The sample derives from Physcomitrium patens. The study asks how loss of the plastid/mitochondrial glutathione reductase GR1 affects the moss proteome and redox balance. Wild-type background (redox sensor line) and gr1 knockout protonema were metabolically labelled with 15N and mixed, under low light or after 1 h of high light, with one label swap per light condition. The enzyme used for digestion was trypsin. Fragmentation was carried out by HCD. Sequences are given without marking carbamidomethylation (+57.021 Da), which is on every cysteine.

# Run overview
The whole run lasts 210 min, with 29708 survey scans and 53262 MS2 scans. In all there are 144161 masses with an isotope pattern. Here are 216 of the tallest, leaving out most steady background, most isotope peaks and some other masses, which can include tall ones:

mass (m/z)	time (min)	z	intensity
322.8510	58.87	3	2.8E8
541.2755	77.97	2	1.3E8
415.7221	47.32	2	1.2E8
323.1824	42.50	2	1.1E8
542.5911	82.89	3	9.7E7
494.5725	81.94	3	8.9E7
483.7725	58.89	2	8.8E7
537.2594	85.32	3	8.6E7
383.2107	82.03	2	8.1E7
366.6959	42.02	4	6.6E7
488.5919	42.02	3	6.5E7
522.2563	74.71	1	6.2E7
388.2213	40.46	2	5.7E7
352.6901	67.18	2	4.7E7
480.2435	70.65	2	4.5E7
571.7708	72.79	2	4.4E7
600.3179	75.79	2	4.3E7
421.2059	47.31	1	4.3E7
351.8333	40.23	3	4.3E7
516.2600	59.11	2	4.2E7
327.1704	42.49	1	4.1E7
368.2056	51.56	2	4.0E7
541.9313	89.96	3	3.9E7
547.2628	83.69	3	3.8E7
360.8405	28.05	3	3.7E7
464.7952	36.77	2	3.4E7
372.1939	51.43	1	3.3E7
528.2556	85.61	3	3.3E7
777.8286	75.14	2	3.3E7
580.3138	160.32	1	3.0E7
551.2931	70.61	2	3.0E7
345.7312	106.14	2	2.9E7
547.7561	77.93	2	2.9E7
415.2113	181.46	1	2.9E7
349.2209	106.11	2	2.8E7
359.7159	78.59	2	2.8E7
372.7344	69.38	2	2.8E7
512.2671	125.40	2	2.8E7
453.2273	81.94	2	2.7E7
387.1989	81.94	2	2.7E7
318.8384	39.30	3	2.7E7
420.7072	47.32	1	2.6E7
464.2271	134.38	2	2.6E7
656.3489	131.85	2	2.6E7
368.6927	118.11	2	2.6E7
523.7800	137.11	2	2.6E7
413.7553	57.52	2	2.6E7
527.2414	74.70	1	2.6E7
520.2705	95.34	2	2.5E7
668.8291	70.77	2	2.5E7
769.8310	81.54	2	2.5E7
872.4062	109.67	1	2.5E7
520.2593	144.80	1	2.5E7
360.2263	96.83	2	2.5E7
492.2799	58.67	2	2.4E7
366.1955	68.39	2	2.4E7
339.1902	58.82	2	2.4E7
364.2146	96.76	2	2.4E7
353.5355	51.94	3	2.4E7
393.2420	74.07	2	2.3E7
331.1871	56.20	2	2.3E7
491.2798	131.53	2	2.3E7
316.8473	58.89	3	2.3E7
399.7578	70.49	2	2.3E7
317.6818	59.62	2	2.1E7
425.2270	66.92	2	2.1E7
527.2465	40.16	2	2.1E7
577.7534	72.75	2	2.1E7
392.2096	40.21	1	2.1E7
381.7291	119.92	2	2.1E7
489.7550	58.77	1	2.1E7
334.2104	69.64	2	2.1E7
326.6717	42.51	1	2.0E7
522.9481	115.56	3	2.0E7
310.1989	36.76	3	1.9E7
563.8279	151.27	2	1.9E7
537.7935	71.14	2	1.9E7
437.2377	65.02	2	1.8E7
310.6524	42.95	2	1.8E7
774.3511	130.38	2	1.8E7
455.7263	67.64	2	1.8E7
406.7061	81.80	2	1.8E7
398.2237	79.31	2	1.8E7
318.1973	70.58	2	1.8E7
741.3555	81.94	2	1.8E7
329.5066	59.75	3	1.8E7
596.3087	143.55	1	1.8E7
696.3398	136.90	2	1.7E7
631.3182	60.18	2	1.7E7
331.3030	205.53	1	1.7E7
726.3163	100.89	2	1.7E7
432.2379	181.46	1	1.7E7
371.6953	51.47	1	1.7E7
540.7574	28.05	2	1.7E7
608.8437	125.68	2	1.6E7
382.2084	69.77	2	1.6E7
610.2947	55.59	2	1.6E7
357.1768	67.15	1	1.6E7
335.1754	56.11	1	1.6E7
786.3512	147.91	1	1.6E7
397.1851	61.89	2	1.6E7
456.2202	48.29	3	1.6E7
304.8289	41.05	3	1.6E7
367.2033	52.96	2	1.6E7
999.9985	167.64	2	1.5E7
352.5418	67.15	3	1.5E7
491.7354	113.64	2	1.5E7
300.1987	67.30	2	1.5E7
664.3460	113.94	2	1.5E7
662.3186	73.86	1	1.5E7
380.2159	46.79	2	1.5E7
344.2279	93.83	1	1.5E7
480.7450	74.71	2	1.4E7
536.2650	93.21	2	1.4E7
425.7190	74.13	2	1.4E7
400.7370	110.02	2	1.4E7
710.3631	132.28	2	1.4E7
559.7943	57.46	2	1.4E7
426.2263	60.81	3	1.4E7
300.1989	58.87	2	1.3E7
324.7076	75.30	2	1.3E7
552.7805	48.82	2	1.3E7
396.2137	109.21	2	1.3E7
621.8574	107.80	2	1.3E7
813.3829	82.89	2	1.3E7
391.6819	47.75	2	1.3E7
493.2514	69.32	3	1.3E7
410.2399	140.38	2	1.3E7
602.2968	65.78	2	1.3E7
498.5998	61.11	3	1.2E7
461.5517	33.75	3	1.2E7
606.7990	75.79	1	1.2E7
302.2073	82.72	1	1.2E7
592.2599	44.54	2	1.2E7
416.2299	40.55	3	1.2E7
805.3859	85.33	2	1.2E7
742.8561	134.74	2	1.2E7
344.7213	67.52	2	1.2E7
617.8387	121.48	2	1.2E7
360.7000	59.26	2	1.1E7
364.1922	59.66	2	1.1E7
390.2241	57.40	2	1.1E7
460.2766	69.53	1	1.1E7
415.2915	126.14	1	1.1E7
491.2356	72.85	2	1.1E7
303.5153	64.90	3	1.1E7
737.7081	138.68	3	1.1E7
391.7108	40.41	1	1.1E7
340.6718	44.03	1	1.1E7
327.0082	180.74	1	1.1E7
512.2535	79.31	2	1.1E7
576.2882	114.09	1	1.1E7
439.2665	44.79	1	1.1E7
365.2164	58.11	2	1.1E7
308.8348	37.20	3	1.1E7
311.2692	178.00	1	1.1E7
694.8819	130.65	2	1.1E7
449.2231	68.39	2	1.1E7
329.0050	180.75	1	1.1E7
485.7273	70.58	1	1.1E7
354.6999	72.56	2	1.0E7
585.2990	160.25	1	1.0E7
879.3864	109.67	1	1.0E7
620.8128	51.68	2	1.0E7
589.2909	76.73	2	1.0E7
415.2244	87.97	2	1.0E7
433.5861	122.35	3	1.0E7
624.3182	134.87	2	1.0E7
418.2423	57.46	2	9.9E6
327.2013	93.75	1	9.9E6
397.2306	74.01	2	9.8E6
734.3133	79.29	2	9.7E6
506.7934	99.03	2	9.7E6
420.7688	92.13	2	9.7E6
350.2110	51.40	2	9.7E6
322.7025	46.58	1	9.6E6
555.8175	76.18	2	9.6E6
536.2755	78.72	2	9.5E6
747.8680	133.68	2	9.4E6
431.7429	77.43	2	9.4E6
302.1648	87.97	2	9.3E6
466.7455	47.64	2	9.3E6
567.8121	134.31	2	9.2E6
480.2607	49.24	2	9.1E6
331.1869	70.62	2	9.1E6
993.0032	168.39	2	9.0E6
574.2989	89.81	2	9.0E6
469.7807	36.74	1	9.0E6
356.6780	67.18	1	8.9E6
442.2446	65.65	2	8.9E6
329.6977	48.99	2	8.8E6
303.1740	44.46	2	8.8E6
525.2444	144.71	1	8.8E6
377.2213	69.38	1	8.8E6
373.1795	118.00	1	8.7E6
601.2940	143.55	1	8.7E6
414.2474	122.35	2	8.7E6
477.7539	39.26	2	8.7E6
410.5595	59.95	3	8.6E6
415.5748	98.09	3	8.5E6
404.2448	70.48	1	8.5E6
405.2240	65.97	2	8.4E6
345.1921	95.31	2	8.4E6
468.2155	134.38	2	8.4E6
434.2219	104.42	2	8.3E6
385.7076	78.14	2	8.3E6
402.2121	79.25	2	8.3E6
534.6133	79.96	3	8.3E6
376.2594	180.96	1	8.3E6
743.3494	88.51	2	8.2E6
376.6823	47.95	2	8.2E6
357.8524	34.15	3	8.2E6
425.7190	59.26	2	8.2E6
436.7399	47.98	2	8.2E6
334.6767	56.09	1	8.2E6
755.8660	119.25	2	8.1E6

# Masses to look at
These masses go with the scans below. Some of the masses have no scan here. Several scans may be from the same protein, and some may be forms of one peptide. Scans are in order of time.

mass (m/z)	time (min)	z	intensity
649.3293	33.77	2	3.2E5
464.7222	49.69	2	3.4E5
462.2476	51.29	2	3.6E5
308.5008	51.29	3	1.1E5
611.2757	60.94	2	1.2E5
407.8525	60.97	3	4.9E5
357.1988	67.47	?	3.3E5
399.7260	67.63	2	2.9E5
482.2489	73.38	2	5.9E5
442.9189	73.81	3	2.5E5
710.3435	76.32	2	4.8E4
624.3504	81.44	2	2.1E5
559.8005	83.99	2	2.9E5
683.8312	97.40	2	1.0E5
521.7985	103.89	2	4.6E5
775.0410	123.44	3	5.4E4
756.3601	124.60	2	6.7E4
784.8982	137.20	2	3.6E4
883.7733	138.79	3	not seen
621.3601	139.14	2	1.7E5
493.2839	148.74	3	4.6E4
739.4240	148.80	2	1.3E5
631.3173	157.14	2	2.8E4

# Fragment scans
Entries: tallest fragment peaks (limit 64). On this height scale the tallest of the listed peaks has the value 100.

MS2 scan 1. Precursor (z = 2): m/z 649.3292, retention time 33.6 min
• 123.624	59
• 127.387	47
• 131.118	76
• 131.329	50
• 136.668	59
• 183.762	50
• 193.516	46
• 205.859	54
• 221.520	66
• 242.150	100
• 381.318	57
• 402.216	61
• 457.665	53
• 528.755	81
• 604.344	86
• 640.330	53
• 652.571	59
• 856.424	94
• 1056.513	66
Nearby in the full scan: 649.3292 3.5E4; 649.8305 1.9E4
Ranked matches:
#1 LQEAHDAGTTVR (75%)
#2 other (25%)
Protein: alanine transaminase (LOC112287353, A0A2K1JYI1), if the peptide is right
Annotation:
mz,ion
242.150,b2
528.755,y10²⁺
604.344,y6
640.330,p-H2O²⁺
856.424,y8
1056.513,y10

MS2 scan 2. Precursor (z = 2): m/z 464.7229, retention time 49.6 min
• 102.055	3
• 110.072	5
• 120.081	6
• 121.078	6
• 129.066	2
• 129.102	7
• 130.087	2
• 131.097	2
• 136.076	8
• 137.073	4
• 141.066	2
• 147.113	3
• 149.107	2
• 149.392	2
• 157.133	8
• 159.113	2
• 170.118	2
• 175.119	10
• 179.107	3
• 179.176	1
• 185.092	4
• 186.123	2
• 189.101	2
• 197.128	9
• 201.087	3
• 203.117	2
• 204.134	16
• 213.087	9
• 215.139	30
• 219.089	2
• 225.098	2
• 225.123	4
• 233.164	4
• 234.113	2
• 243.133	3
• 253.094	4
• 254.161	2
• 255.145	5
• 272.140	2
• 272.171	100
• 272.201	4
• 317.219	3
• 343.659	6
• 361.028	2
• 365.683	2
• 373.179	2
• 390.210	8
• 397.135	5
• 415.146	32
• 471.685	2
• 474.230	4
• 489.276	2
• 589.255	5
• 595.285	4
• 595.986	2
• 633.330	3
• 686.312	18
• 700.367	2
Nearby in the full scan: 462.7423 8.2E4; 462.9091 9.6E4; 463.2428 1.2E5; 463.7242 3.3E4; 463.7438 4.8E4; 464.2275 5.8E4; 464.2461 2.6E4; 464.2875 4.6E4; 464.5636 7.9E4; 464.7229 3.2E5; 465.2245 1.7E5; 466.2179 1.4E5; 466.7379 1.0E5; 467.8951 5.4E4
Ranked matches:
#1 ELPDSDPR (99%)
Protein: Tyrosinase copper-binding domain-containing protein (LOC112286873, A0A2K1K1L4)
Annotation:
mz,ion
102.055,a1
175.119,y1
185.092,internal PD-CO
213.087,internal PD
215.139,a2
225.123,b2-H2O
243.133,b2
254.161,y2-H2O
255.145,y2-NH3
272.171,y2
343.659,y6²⁺
415.146,internal PDSD
474.230,y4
589.255,y5
686.312,y6

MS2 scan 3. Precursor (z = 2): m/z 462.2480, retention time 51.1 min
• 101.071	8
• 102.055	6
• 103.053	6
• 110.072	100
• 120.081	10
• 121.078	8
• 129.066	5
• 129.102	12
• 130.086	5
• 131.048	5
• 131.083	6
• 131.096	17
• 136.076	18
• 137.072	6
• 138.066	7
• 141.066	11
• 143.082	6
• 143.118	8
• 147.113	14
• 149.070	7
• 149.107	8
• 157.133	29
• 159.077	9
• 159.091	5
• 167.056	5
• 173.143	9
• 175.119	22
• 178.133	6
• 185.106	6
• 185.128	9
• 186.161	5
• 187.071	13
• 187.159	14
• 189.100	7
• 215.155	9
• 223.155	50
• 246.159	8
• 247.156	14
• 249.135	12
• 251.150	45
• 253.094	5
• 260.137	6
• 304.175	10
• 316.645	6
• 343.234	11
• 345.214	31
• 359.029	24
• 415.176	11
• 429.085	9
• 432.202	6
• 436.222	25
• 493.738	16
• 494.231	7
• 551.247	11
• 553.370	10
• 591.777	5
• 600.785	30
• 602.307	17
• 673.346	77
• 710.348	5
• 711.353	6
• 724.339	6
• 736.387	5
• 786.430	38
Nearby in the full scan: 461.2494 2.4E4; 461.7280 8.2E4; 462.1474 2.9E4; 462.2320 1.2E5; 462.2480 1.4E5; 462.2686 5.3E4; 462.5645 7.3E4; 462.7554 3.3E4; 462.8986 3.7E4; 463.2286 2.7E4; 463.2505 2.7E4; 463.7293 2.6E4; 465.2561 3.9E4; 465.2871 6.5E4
Ranked matches:
#1 HLAGLPCR (99%)
Protein: Uncharacterized protein (LOC112292113, A0A2K1JCW8)
Annotation:
mz,ion
101.071,internal AG-CO
110.072,Imm-H
129.066,internal AG
157.133,internal LA-CO
175.119,y1
185.128,internal LA
223.155,a2
251.150,b2
304.175,b3-H2O
415.176,y3-NH3
432.202,y3
602.307,y5
673.346,y6
786.430,y7

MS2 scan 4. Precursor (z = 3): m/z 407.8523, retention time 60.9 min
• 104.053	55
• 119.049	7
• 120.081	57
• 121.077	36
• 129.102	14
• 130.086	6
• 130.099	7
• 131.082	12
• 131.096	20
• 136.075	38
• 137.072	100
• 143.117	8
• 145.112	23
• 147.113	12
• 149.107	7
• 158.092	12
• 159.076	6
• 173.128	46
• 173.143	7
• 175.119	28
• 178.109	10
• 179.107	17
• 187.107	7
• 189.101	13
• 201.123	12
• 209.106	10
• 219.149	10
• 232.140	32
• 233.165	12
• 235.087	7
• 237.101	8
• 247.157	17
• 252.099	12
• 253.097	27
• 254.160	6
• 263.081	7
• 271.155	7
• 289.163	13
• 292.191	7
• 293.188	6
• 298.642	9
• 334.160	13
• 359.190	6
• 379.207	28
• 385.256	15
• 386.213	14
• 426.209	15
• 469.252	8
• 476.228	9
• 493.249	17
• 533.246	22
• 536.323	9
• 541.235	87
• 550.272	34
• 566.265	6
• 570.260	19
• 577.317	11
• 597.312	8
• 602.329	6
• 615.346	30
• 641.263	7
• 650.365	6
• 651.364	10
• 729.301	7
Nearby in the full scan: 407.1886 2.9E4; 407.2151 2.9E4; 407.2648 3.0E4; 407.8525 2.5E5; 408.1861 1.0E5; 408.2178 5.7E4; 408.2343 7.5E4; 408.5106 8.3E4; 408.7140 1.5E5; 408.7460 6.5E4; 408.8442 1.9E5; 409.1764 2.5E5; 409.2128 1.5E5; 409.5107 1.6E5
Ranked matches:
#1 RPGDDMGNFGR (99%)
Protein: Tyrosinase copper-binding domain-containing protein (LOC112286873, A0A2K1K1L4)
Annotation:
mz,ion
104.053,Imm-M
120.081,Imm-F
158.092,y1-NH3
175.119,y1
232.140,y2
254.160,b2
379.207,y3
426.209,b4
476.228,y4-NH3
493.249,y4
533.246,y5-NH3
541.235,b5
550.272,y5
729.301,b7

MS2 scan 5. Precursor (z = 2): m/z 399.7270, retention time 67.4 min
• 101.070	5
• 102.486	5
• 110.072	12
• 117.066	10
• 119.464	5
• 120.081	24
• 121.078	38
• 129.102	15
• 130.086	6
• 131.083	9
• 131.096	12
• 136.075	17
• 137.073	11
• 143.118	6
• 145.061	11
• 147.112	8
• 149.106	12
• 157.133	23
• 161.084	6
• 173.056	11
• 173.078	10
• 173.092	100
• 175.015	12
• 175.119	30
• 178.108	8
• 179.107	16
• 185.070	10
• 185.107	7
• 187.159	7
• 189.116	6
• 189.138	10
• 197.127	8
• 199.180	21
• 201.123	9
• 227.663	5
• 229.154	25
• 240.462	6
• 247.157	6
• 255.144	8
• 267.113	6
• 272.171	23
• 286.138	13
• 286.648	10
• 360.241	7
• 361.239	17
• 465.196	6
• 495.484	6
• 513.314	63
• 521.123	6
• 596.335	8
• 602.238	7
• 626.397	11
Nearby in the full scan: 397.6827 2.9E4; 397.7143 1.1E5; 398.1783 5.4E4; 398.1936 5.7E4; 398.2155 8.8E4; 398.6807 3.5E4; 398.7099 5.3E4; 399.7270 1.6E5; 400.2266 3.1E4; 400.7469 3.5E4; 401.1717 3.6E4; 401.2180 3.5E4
Ranked matches:
#1 DGLIQPR (85%)
#2 other (15%)
Protein: PLAC8 family protein (LOC112283182, A9RTT5)
Annotation:
mz,ion
101.070,Imm-Q
145.061,a2
173.056,b2
175.119,y1
255.144,y2-NH3
272.171,y2
286.138,b3
513.314,y4
626.397,y5

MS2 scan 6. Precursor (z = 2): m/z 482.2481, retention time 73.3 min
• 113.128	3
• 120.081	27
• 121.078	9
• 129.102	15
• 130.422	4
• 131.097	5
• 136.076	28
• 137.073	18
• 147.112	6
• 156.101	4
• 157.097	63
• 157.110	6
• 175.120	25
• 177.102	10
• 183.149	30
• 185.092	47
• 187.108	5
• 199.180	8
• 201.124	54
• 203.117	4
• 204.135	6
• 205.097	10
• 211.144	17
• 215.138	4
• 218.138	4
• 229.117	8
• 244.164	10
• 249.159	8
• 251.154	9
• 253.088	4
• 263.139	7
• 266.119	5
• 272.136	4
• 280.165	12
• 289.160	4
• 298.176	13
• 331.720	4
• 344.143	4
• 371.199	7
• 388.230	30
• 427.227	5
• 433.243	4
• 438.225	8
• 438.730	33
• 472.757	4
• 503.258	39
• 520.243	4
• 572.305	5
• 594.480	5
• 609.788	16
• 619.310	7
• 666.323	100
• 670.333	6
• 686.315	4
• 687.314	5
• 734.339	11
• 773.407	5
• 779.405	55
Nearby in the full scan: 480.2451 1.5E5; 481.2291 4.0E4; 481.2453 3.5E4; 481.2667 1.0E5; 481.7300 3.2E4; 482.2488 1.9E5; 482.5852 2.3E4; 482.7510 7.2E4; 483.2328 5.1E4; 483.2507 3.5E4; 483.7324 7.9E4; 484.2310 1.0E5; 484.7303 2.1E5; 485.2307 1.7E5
Ranked matches:
#1 SPLYDVNR (99%)
Protein: Tyrosinase copper-binding domain-containing protein (LOC112286873, A0A2K1K1L4)
Annotation:
mz,ion
136.076,Imm-Y
157.097,a2
175.120,y1
183.149,internal PL-CO
185.092,b2
211.144,internal PL
272.136,y2-NH3
280.165,b3-H2O
289.160,y2
298.176,b3
371.199,y3-NH3
388.230,y3
438.730,y7²⁺
503.258,y4
666.323,y5
779.405,y6

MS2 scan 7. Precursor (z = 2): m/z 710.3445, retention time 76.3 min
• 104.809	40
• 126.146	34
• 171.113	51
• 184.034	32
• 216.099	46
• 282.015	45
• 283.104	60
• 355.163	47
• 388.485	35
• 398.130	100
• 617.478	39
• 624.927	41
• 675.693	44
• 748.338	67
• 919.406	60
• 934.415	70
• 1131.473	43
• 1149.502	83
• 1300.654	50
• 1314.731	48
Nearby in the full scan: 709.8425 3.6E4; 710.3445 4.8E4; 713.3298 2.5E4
Ranked matches:
#1 LGVSQDASEEEVR isolated at M+1 (90%)
Protein: Uncharacterized protein (LOC112288547, A0A2K1JUY2)
Annotation:
mz,ion
171.113,b2
748.338,y6
934.415,y8
1131.473,y10-H2O
1149.502,y10

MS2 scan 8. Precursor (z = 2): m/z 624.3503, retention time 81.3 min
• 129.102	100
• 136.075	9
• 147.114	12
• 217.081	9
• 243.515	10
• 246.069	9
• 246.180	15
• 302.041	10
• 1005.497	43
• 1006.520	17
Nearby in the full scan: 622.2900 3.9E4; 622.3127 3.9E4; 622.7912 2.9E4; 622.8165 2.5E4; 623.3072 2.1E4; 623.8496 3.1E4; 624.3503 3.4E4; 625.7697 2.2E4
Ranked matches:
#1 KITDEVVSEVK isolated at M+1 (90%)
Protein: Uncharacterized protein (LOC112282972, A0A2K1KIV3)
Annotation:
mz,ion
129.102,y1-H2O
147.114,y1
246.180,y2
1005.497,y9

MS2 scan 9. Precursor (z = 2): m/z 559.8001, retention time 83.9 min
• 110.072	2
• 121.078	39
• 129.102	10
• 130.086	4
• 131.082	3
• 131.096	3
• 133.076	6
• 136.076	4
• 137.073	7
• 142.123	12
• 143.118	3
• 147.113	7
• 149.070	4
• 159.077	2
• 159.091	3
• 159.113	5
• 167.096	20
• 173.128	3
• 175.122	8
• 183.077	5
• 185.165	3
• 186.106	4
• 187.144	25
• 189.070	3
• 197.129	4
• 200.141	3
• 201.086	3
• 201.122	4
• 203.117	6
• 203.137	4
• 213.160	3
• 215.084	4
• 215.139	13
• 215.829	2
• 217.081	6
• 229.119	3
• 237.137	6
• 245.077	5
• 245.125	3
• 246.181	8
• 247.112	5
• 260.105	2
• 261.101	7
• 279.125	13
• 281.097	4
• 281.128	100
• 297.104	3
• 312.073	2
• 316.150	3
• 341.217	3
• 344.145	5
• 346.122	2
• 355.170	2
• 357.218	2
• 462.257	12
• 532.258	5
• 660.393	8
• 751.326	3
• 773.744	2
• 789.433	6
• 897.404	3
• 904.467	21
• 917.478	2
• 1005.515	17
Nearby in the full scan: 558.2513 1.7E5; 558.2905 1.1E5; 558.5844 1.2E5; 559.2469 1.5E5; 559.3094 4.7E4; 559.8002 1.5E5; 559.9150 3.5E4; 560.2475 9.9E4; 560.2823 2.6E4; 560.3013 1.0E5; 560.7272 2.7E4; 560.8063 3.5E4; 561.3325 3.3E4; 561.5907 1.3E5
Ranked matches:
#1 ITDEVVSEVK (99%)
Protein: Uncharacterized protein (LOC112282972, A0A2K1KIV3)
Annotation:
mz,ion
129.102,y1-H2O
130.086,y1-NH3
147.113,y1
187.144,a2
197.129,b2-H2O
215.139,b2
246.181,y2
316.150,internal VSE
344.145,internal DEV
357.218,y3-H2O
462.257,y4
660.393,y6
789.433,y7
904.467,y8
1005.515,y9

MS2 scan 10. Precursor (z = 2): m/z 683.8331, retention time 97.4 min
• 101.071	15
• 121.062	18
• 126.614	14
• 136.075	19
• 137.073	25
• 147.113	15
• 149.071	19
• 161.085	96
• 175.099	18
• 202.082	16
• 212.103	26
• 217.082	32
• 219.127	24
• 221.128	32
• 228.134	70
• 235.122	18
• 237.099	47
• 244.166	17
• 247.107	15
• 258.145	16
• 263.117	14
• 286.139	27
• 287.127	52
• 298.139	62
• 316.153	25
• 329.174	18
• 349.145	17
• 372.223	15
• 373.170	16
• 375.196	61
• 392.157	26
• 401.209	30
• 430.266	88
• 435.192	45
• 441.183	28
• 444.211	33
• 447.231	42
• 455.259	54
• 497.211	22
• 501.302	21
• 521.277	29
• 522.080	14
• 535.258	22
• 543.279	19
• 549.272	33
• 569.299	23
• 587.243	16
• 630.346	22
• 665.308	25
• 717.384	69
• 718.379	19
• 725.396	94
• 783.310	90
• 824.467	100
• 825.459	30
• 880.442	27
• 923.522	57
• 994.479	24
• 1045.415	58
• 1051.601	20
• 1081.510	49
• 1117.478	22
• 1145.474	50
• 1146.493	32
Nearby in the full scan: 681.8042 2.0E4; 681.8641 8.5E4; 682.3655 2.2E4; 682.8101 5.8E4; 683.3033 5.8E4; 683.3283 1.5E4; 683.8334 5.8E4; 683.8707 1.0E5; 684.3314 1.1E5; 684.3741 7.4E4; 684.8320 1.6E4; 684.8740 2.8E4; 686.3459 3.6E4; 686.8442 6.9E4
Ranked matches:
#1 DGLSNYSEAPSVK (90%)
Protein: Acylamino-acid-releasing enzyme (LOC112278092, A0A7I3Z8L5)
Annotation:
mz,ion
136.075,Imm-Y
147.113,y1
258.145,a3
286.139,b3
373.170,b4
430.266,y4
501.302,y5
630.346,y6
717.384,y7
880.442,y8
994.479,y9
1081.510,y10
Probably mixed in: DTVQVVGVNPNPK, charge 2, m/z 683.87; its peaks: b2 217.082, y2 244.166, b3 316.153, b4 444.211, y4 455.259, b5 543.279, y7 725.396, y8 824.467

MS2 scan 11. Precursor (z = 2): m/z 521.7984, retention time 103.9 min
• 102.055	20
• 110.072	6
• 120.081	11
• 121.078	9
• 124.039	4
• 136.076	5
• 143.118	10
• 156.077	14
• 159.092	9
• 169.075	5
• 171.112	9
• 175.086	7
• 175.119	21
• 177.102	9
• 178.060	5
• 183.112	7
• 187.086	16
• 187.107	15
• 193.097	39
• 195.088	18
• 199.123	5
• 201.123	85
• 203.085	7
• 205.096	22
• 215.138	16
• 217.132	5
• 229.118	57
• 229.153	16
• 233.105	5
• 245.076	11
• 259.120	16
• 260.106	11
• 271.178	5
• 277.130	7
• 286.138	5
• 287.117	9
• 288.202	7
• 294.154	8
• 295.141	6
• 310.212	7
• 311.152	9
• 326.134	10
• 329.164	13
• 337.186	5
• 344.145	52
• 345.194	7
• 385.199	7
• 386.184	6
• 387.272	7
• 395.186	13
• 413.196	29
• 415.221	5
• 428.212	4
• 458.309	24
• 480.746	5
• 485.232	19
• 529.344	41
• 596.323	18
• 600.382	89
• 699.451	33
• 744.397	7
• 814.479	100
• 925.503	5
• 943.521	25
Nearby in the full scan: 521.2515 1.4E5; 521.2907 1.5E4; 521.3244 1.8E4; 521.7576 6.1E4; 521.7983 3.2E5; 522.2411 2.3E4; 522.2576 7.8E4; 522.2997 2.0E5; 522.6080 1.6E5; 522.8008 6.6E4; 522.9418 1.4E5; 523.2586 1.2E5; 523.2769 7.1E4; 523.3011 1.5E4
Ranked matches:
#1 VEDVAAAVIR (99%)
Protein: NAD(P)-binding domain-containing protein (LOC112276227, A0A2K1IJK8)
Annotation:
mz,ion
102.055,Imm-E
143.118,internal VA-CO
171.112,internal VA
175.119,y1
201.123,a2
229.118,b2
245.076,internal ED
271.178,y2-NH3
286.138,internal DVA
288.202,y2
326.134,b3-H2O
344.145,b3
387.272,y3
458.309,y4
529.344,y5
600.382,y6
699.451,y7
814.479,y8
925.503,y9-H2O
943.521,y9

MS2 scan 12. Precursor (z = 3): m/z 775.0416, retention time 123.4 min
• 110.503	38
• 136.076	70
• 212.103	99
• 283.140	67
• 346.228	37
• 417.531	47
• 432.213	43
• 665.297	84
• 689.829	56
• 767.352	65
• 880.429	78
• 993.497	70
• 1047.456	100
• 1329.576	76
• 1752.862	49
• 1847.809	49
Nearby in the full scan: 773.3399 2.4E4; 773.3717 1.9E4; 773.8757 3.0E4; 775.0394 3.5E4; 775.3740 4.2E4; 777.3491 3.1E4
Ranked matches:
#1 HGWPTSTILPNAPTNEDEQSK isolated at M+1 (60%)
#2 other (40%)
Protein: Haloacid dehalogenase-like hydrolase domain-containing protein (LOC112282965, A9SM81), if the peptide is right
Annotation:
mz,ion
212.103,internal PN
283.140,internal PNA
665.297,y12²⁺
767.352,b7
880.429,b8
993.497,b9
1047.456,y9
1329.576,y12

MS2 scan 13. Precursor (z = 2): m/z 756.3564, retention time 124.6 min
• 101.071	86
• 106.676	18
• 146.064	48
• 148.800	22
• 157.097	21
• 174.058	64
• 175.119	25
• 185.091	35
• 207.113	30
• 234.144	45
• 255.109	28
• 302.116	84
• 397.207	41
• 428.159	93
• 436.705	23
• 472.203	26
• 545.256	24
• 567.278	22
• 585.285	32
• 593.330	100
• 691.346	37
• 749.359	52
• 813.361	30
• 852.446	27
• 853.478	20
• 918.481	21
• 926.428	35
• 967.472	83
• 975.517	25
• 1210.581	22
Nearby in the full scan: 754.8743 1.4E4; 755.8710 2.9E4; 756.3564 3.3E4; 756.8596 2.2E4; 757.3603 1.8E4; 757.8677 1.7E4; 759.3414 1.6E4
Ranked matches:
#1 [Acetyl]-MQSGVDTSAPVYSK (99%)
Protein: alanine transaminase (LOC112287353, A0A2K1JYI1)
Annotation:
mz,ion
101.071,Imm-Q
146.064,a1
157.097,internal GV
174.058,b1
234.144,y2
302.116,b2
397.207,y3
428.159,b4-H2O
593.330,y5
852.446,y8
967.472,y9
1210.581,y12

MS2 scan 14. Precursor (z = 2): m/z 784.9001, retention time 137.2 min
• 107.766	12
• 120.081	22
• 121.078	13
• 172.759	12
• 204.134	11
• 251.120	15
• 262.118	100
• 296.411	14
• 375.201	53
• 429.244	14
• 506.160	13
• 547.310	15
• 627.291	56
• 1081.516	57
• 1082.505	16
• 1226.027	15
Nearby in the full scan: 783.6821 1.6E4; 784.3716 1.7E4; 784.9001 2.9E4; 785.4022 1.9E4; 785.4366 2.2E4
Ranked matches:
#1 FNLLPTQQPPHNY (90%)
Protein: Nucleolar protein 10 (LOC112296063, A9TRV2)
Annotation:
mz,ion
120.081,Imm-F
262.118,b2
375.201,b3
627.291,y5
1081.516,y9

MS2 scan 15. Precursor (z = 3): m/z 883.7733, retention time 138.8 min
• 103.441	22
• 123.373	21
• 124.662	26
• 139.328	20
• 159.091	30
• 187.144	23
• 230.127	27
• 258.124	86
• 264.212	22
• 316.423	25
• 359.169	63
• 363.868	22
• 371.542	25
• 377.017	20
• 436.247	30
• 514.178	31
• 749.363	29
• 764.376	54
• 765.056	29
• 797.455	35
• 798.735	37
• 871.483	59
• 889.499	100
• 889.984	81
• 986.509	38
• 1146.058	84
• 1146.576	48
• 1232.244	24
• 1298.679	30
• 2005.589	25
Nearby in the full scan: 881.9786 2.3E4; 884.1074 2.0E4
Ranked matches:
#1 WATPDADDPSPVVAIQDPEKEQIK (90%)
Protein: Importin N-terminal domain-containing protein (LOC112278236, A9S7T7)
Annotation:
mz,ion
159.091,Imm-W
230.127,a2
258.124,b2
359.169,b3
436.247,y7²⁺
514.178,internal PDADD
764.376,y21³⁺
797.455,y14²⁺
871.483,y7
889.499,y16²⁺
986.509,y8
1146.058,y21²⁺
1298.679,y11

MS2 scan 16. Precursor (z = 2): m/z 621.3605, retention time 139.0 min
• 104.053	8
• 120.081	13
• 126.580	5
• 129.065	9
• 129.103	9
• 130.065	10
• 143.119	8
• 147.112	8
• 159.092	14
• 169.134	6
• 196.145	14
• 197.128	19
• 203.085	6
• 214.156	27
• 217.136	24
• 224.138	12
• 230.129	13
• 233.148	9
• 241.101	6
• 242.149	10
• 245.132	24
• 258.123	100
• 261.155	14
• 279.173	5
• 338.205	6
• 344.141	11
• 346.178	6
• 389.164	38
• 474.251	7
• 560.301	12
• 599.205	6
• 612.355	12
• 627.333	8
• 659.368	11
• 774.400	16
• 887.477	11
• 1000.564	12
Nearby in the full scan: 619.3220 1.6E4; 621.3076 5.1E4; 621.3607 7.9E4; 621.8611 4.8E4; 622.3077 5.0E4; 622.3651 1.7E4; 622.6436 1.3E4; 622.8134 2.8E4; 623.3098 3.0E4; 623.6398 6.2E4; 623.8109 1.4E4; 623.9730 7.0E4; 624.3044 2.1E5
Ranked matches:
#1 QILLDVGLENK (99%)
Protein: Uncharacterized protein (LOC112292113, A0A2K1JCW8)
Annotation:
mz,ion
129.103,y1-H2O
147.112,y1
214.156,a2
224.138,b2-H2O
242.149,b2
261.155,y2
338.205,b3-NH3
560.301,y5
612.355,p-H2O²⁺
659.368,y6
774.400,y7
887.477,y8
1000.564,y9

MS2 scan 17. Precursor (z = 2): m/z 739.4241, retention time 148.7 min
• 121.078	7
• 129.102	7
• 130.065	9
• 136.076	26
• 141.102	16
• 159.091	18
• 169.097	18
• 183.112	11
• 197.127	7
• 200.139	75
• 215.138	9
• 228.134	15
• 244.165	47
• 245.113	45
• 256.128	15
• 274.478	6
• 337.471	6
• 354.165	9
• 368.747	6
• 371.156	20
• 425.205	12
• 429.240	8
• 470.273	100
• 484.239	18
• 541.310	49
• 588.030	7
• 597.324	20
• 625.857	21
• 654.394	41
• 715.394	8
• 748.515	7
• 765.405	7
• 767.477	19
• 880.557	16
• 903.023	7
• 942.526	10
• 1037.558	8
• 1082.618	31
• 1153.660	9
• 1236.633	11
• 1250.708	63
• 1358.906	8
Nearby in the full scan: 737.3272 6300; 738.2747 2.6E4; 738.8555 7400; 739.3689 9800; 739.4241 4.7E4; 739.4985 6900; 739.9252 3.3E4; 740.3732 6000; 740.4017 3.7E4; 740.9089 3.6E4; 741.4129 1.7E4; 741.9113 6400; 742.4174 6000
Ranked matches:
#1 NLPASDLLLAPPTR (99%)
Protein: NAD(P)-binding domain-containing protein (LOC112276227, A0A2K1IJK8)
Annotation:
mz,ion
141.102,internal PA-CO
169.097,internal PA
200.139,a2
228.134,b2
256.128,internal PAS
371.156,internal PASD
470.273,y4
484.239,internal PASDL
541.310,y5
597.324,internal PASDLL
625.857,y12²⁺
654.394,y6
767.477,y7
880.557,y8
1082.618,y10
1153.660,y11
1250.708,y12

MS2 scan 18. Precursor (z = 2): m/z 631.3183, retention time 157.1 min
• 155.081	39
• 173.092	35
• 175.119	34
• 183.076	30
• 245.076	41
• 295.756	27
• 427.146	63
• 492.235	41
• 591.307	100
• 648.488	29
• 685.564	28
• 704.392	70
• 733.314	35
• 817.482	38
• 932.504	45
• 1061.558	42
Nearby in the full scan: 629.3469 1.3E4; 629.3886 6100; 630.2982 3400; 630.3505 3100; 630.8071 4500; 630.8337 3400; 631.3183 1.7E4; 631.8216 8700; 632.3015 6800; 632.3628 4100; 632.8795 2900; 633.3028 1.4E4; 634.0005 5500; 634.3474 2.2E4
Ranked matches:
#1 EAEDLIVWMR (99%)
Protein: ALA-interacting subunit (LOC112283131, A0A2K1LB41)
Annotation:
mz,ion
173.092,a2
175.119,y1
183.076,b2-H2O
245.076,internal ED
427.146,b4-H2O
492.235,y3
591.307,y4
704.392,y5
817.482,y6
932.504,y7
1061.558,y8

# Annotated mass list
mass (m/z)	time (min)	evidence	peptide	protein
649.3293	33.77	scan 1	LQEAHDAGTTVR (uncertain)	alanine transaminase (A0A2K1JYI1), if the peptide is right
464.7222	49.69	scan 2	ELPDSDPR	Tyrosinase copper-binding domain-containing protein (A0A2K1K1L4)
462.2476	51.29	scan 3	HLAGLPCR	Uncharacterized protein (A0A2K1JCW8)
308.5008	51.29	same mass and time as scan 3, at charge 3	HLAGLPCR	Uncharacterized protein (A0A2K1JCW8)
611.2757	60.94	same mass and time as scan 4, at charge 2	RPGDDMGNFGR	Tyrosinase copper-binding domain-containing protein (A0A2K1K1L4)
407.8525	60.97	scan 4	RPGDDMGNFGR	Tyrosinase copper-binding domain-containing protein (A0A2K1K1L4)
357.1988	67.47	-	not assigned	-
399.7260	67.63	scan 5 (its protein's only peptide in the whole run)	DGLIQPR	PLAC8 family protein (A9RTT5) (rests on one peptide)
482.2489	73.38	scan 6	SPLYDVNR	Tyrosinase copper-binding domain-containing protein (A0A2K1K1L4)
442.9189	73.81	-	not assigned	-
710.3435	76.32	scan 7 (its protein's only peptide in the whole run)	LGVSQDASEEEVR isolated at M+1	Uncharacterized protein (A0A2K1JUY2) (rests on one peptide)
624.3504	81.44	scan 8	KITDEVVSEVK isolated at M+1	Uncharacterized protein (A0A2K1KIV3)
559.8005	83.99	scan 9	ITDEVVSEVK	Uncharacterized protein (A0A2K1KIV3)
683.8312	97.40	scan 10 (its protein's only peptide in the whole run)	DGLSNYSEAPSVK	Acylamino-acid-releasing enzyme (A0A7I3Z8L5) (rests on one peptide)
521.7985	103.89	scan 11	VEDVAAAVIR	NAD(P)-binding domain-containing protein (A0A2K1IJK8)
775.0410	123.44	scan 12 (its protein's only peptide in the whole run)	HGWPTSTILPNAPTNEDEQSK isolated at M+1 (uncertain)	Haloacid dehalogenase-like hydrolase domain-containing protein (A9SM81), if the peptide is right (rests on one peptide)
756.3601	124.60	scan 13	[Acetyl]-MQSGVDTSAPVYSK	alanine transaminase (A0A2K1JYI1)
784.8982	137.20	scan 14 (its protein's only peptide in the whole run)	FNLLPTQQPPHNY	Nucleolar protein 10 (A9TRV2) (rests on one peptide)
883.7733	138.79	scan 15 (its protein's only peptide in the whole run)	WATPDADDPSPVVAIQDPEKEQIK	Importin N-terminal domain-containing protein (A9S7T7) (rests on one peptide)
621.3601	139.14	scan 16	QILLDVGLENK	Uncharacterized protein (A0A2K1JCW8)
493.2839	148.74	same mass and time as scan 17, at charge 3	NLPASDLLLAPPTR	NAD(P)-binding domain-containing protein (A0A2K1IJK8)
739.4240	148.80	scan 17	NLPASDLLLAPPTR	NAD(P)-binding domain-containing protein (A0A2K1IJK8)
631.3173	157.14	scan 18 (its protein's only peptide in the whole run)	EAEDLIVWMR	ALA-interacting subunit (A0A2K1LB41) (rests on one peptide)

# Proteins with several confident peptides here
- Scans 2, 4 and 6: 3 peptides of Tyrosinase copper-binding domain-containing protein (LOC112286873, A0A2K1K1L4). These scans cover residues 108-115, 202-209 and 297-307 of its 552 residues.
- Scans 3 and 16: 2 peptides of Uncharacterized protein (LOC112292113, A0A2K1JCW8). These scans cover residues 88-98 and 146-153 of its 180 residues.
- Scans 8 and 9: 2 peptides of Uncharacterized protein (LOC112282972, A0A2K1KIV3). These scans cover residues 90-100 of its 174 residues.
- Scans 11 and 17: 2 peptides of NAD(P)-binding domain-containing protein (LOC112276227, A0A2K1IJK8). These scans cover residues 281-304 of its 326 residues.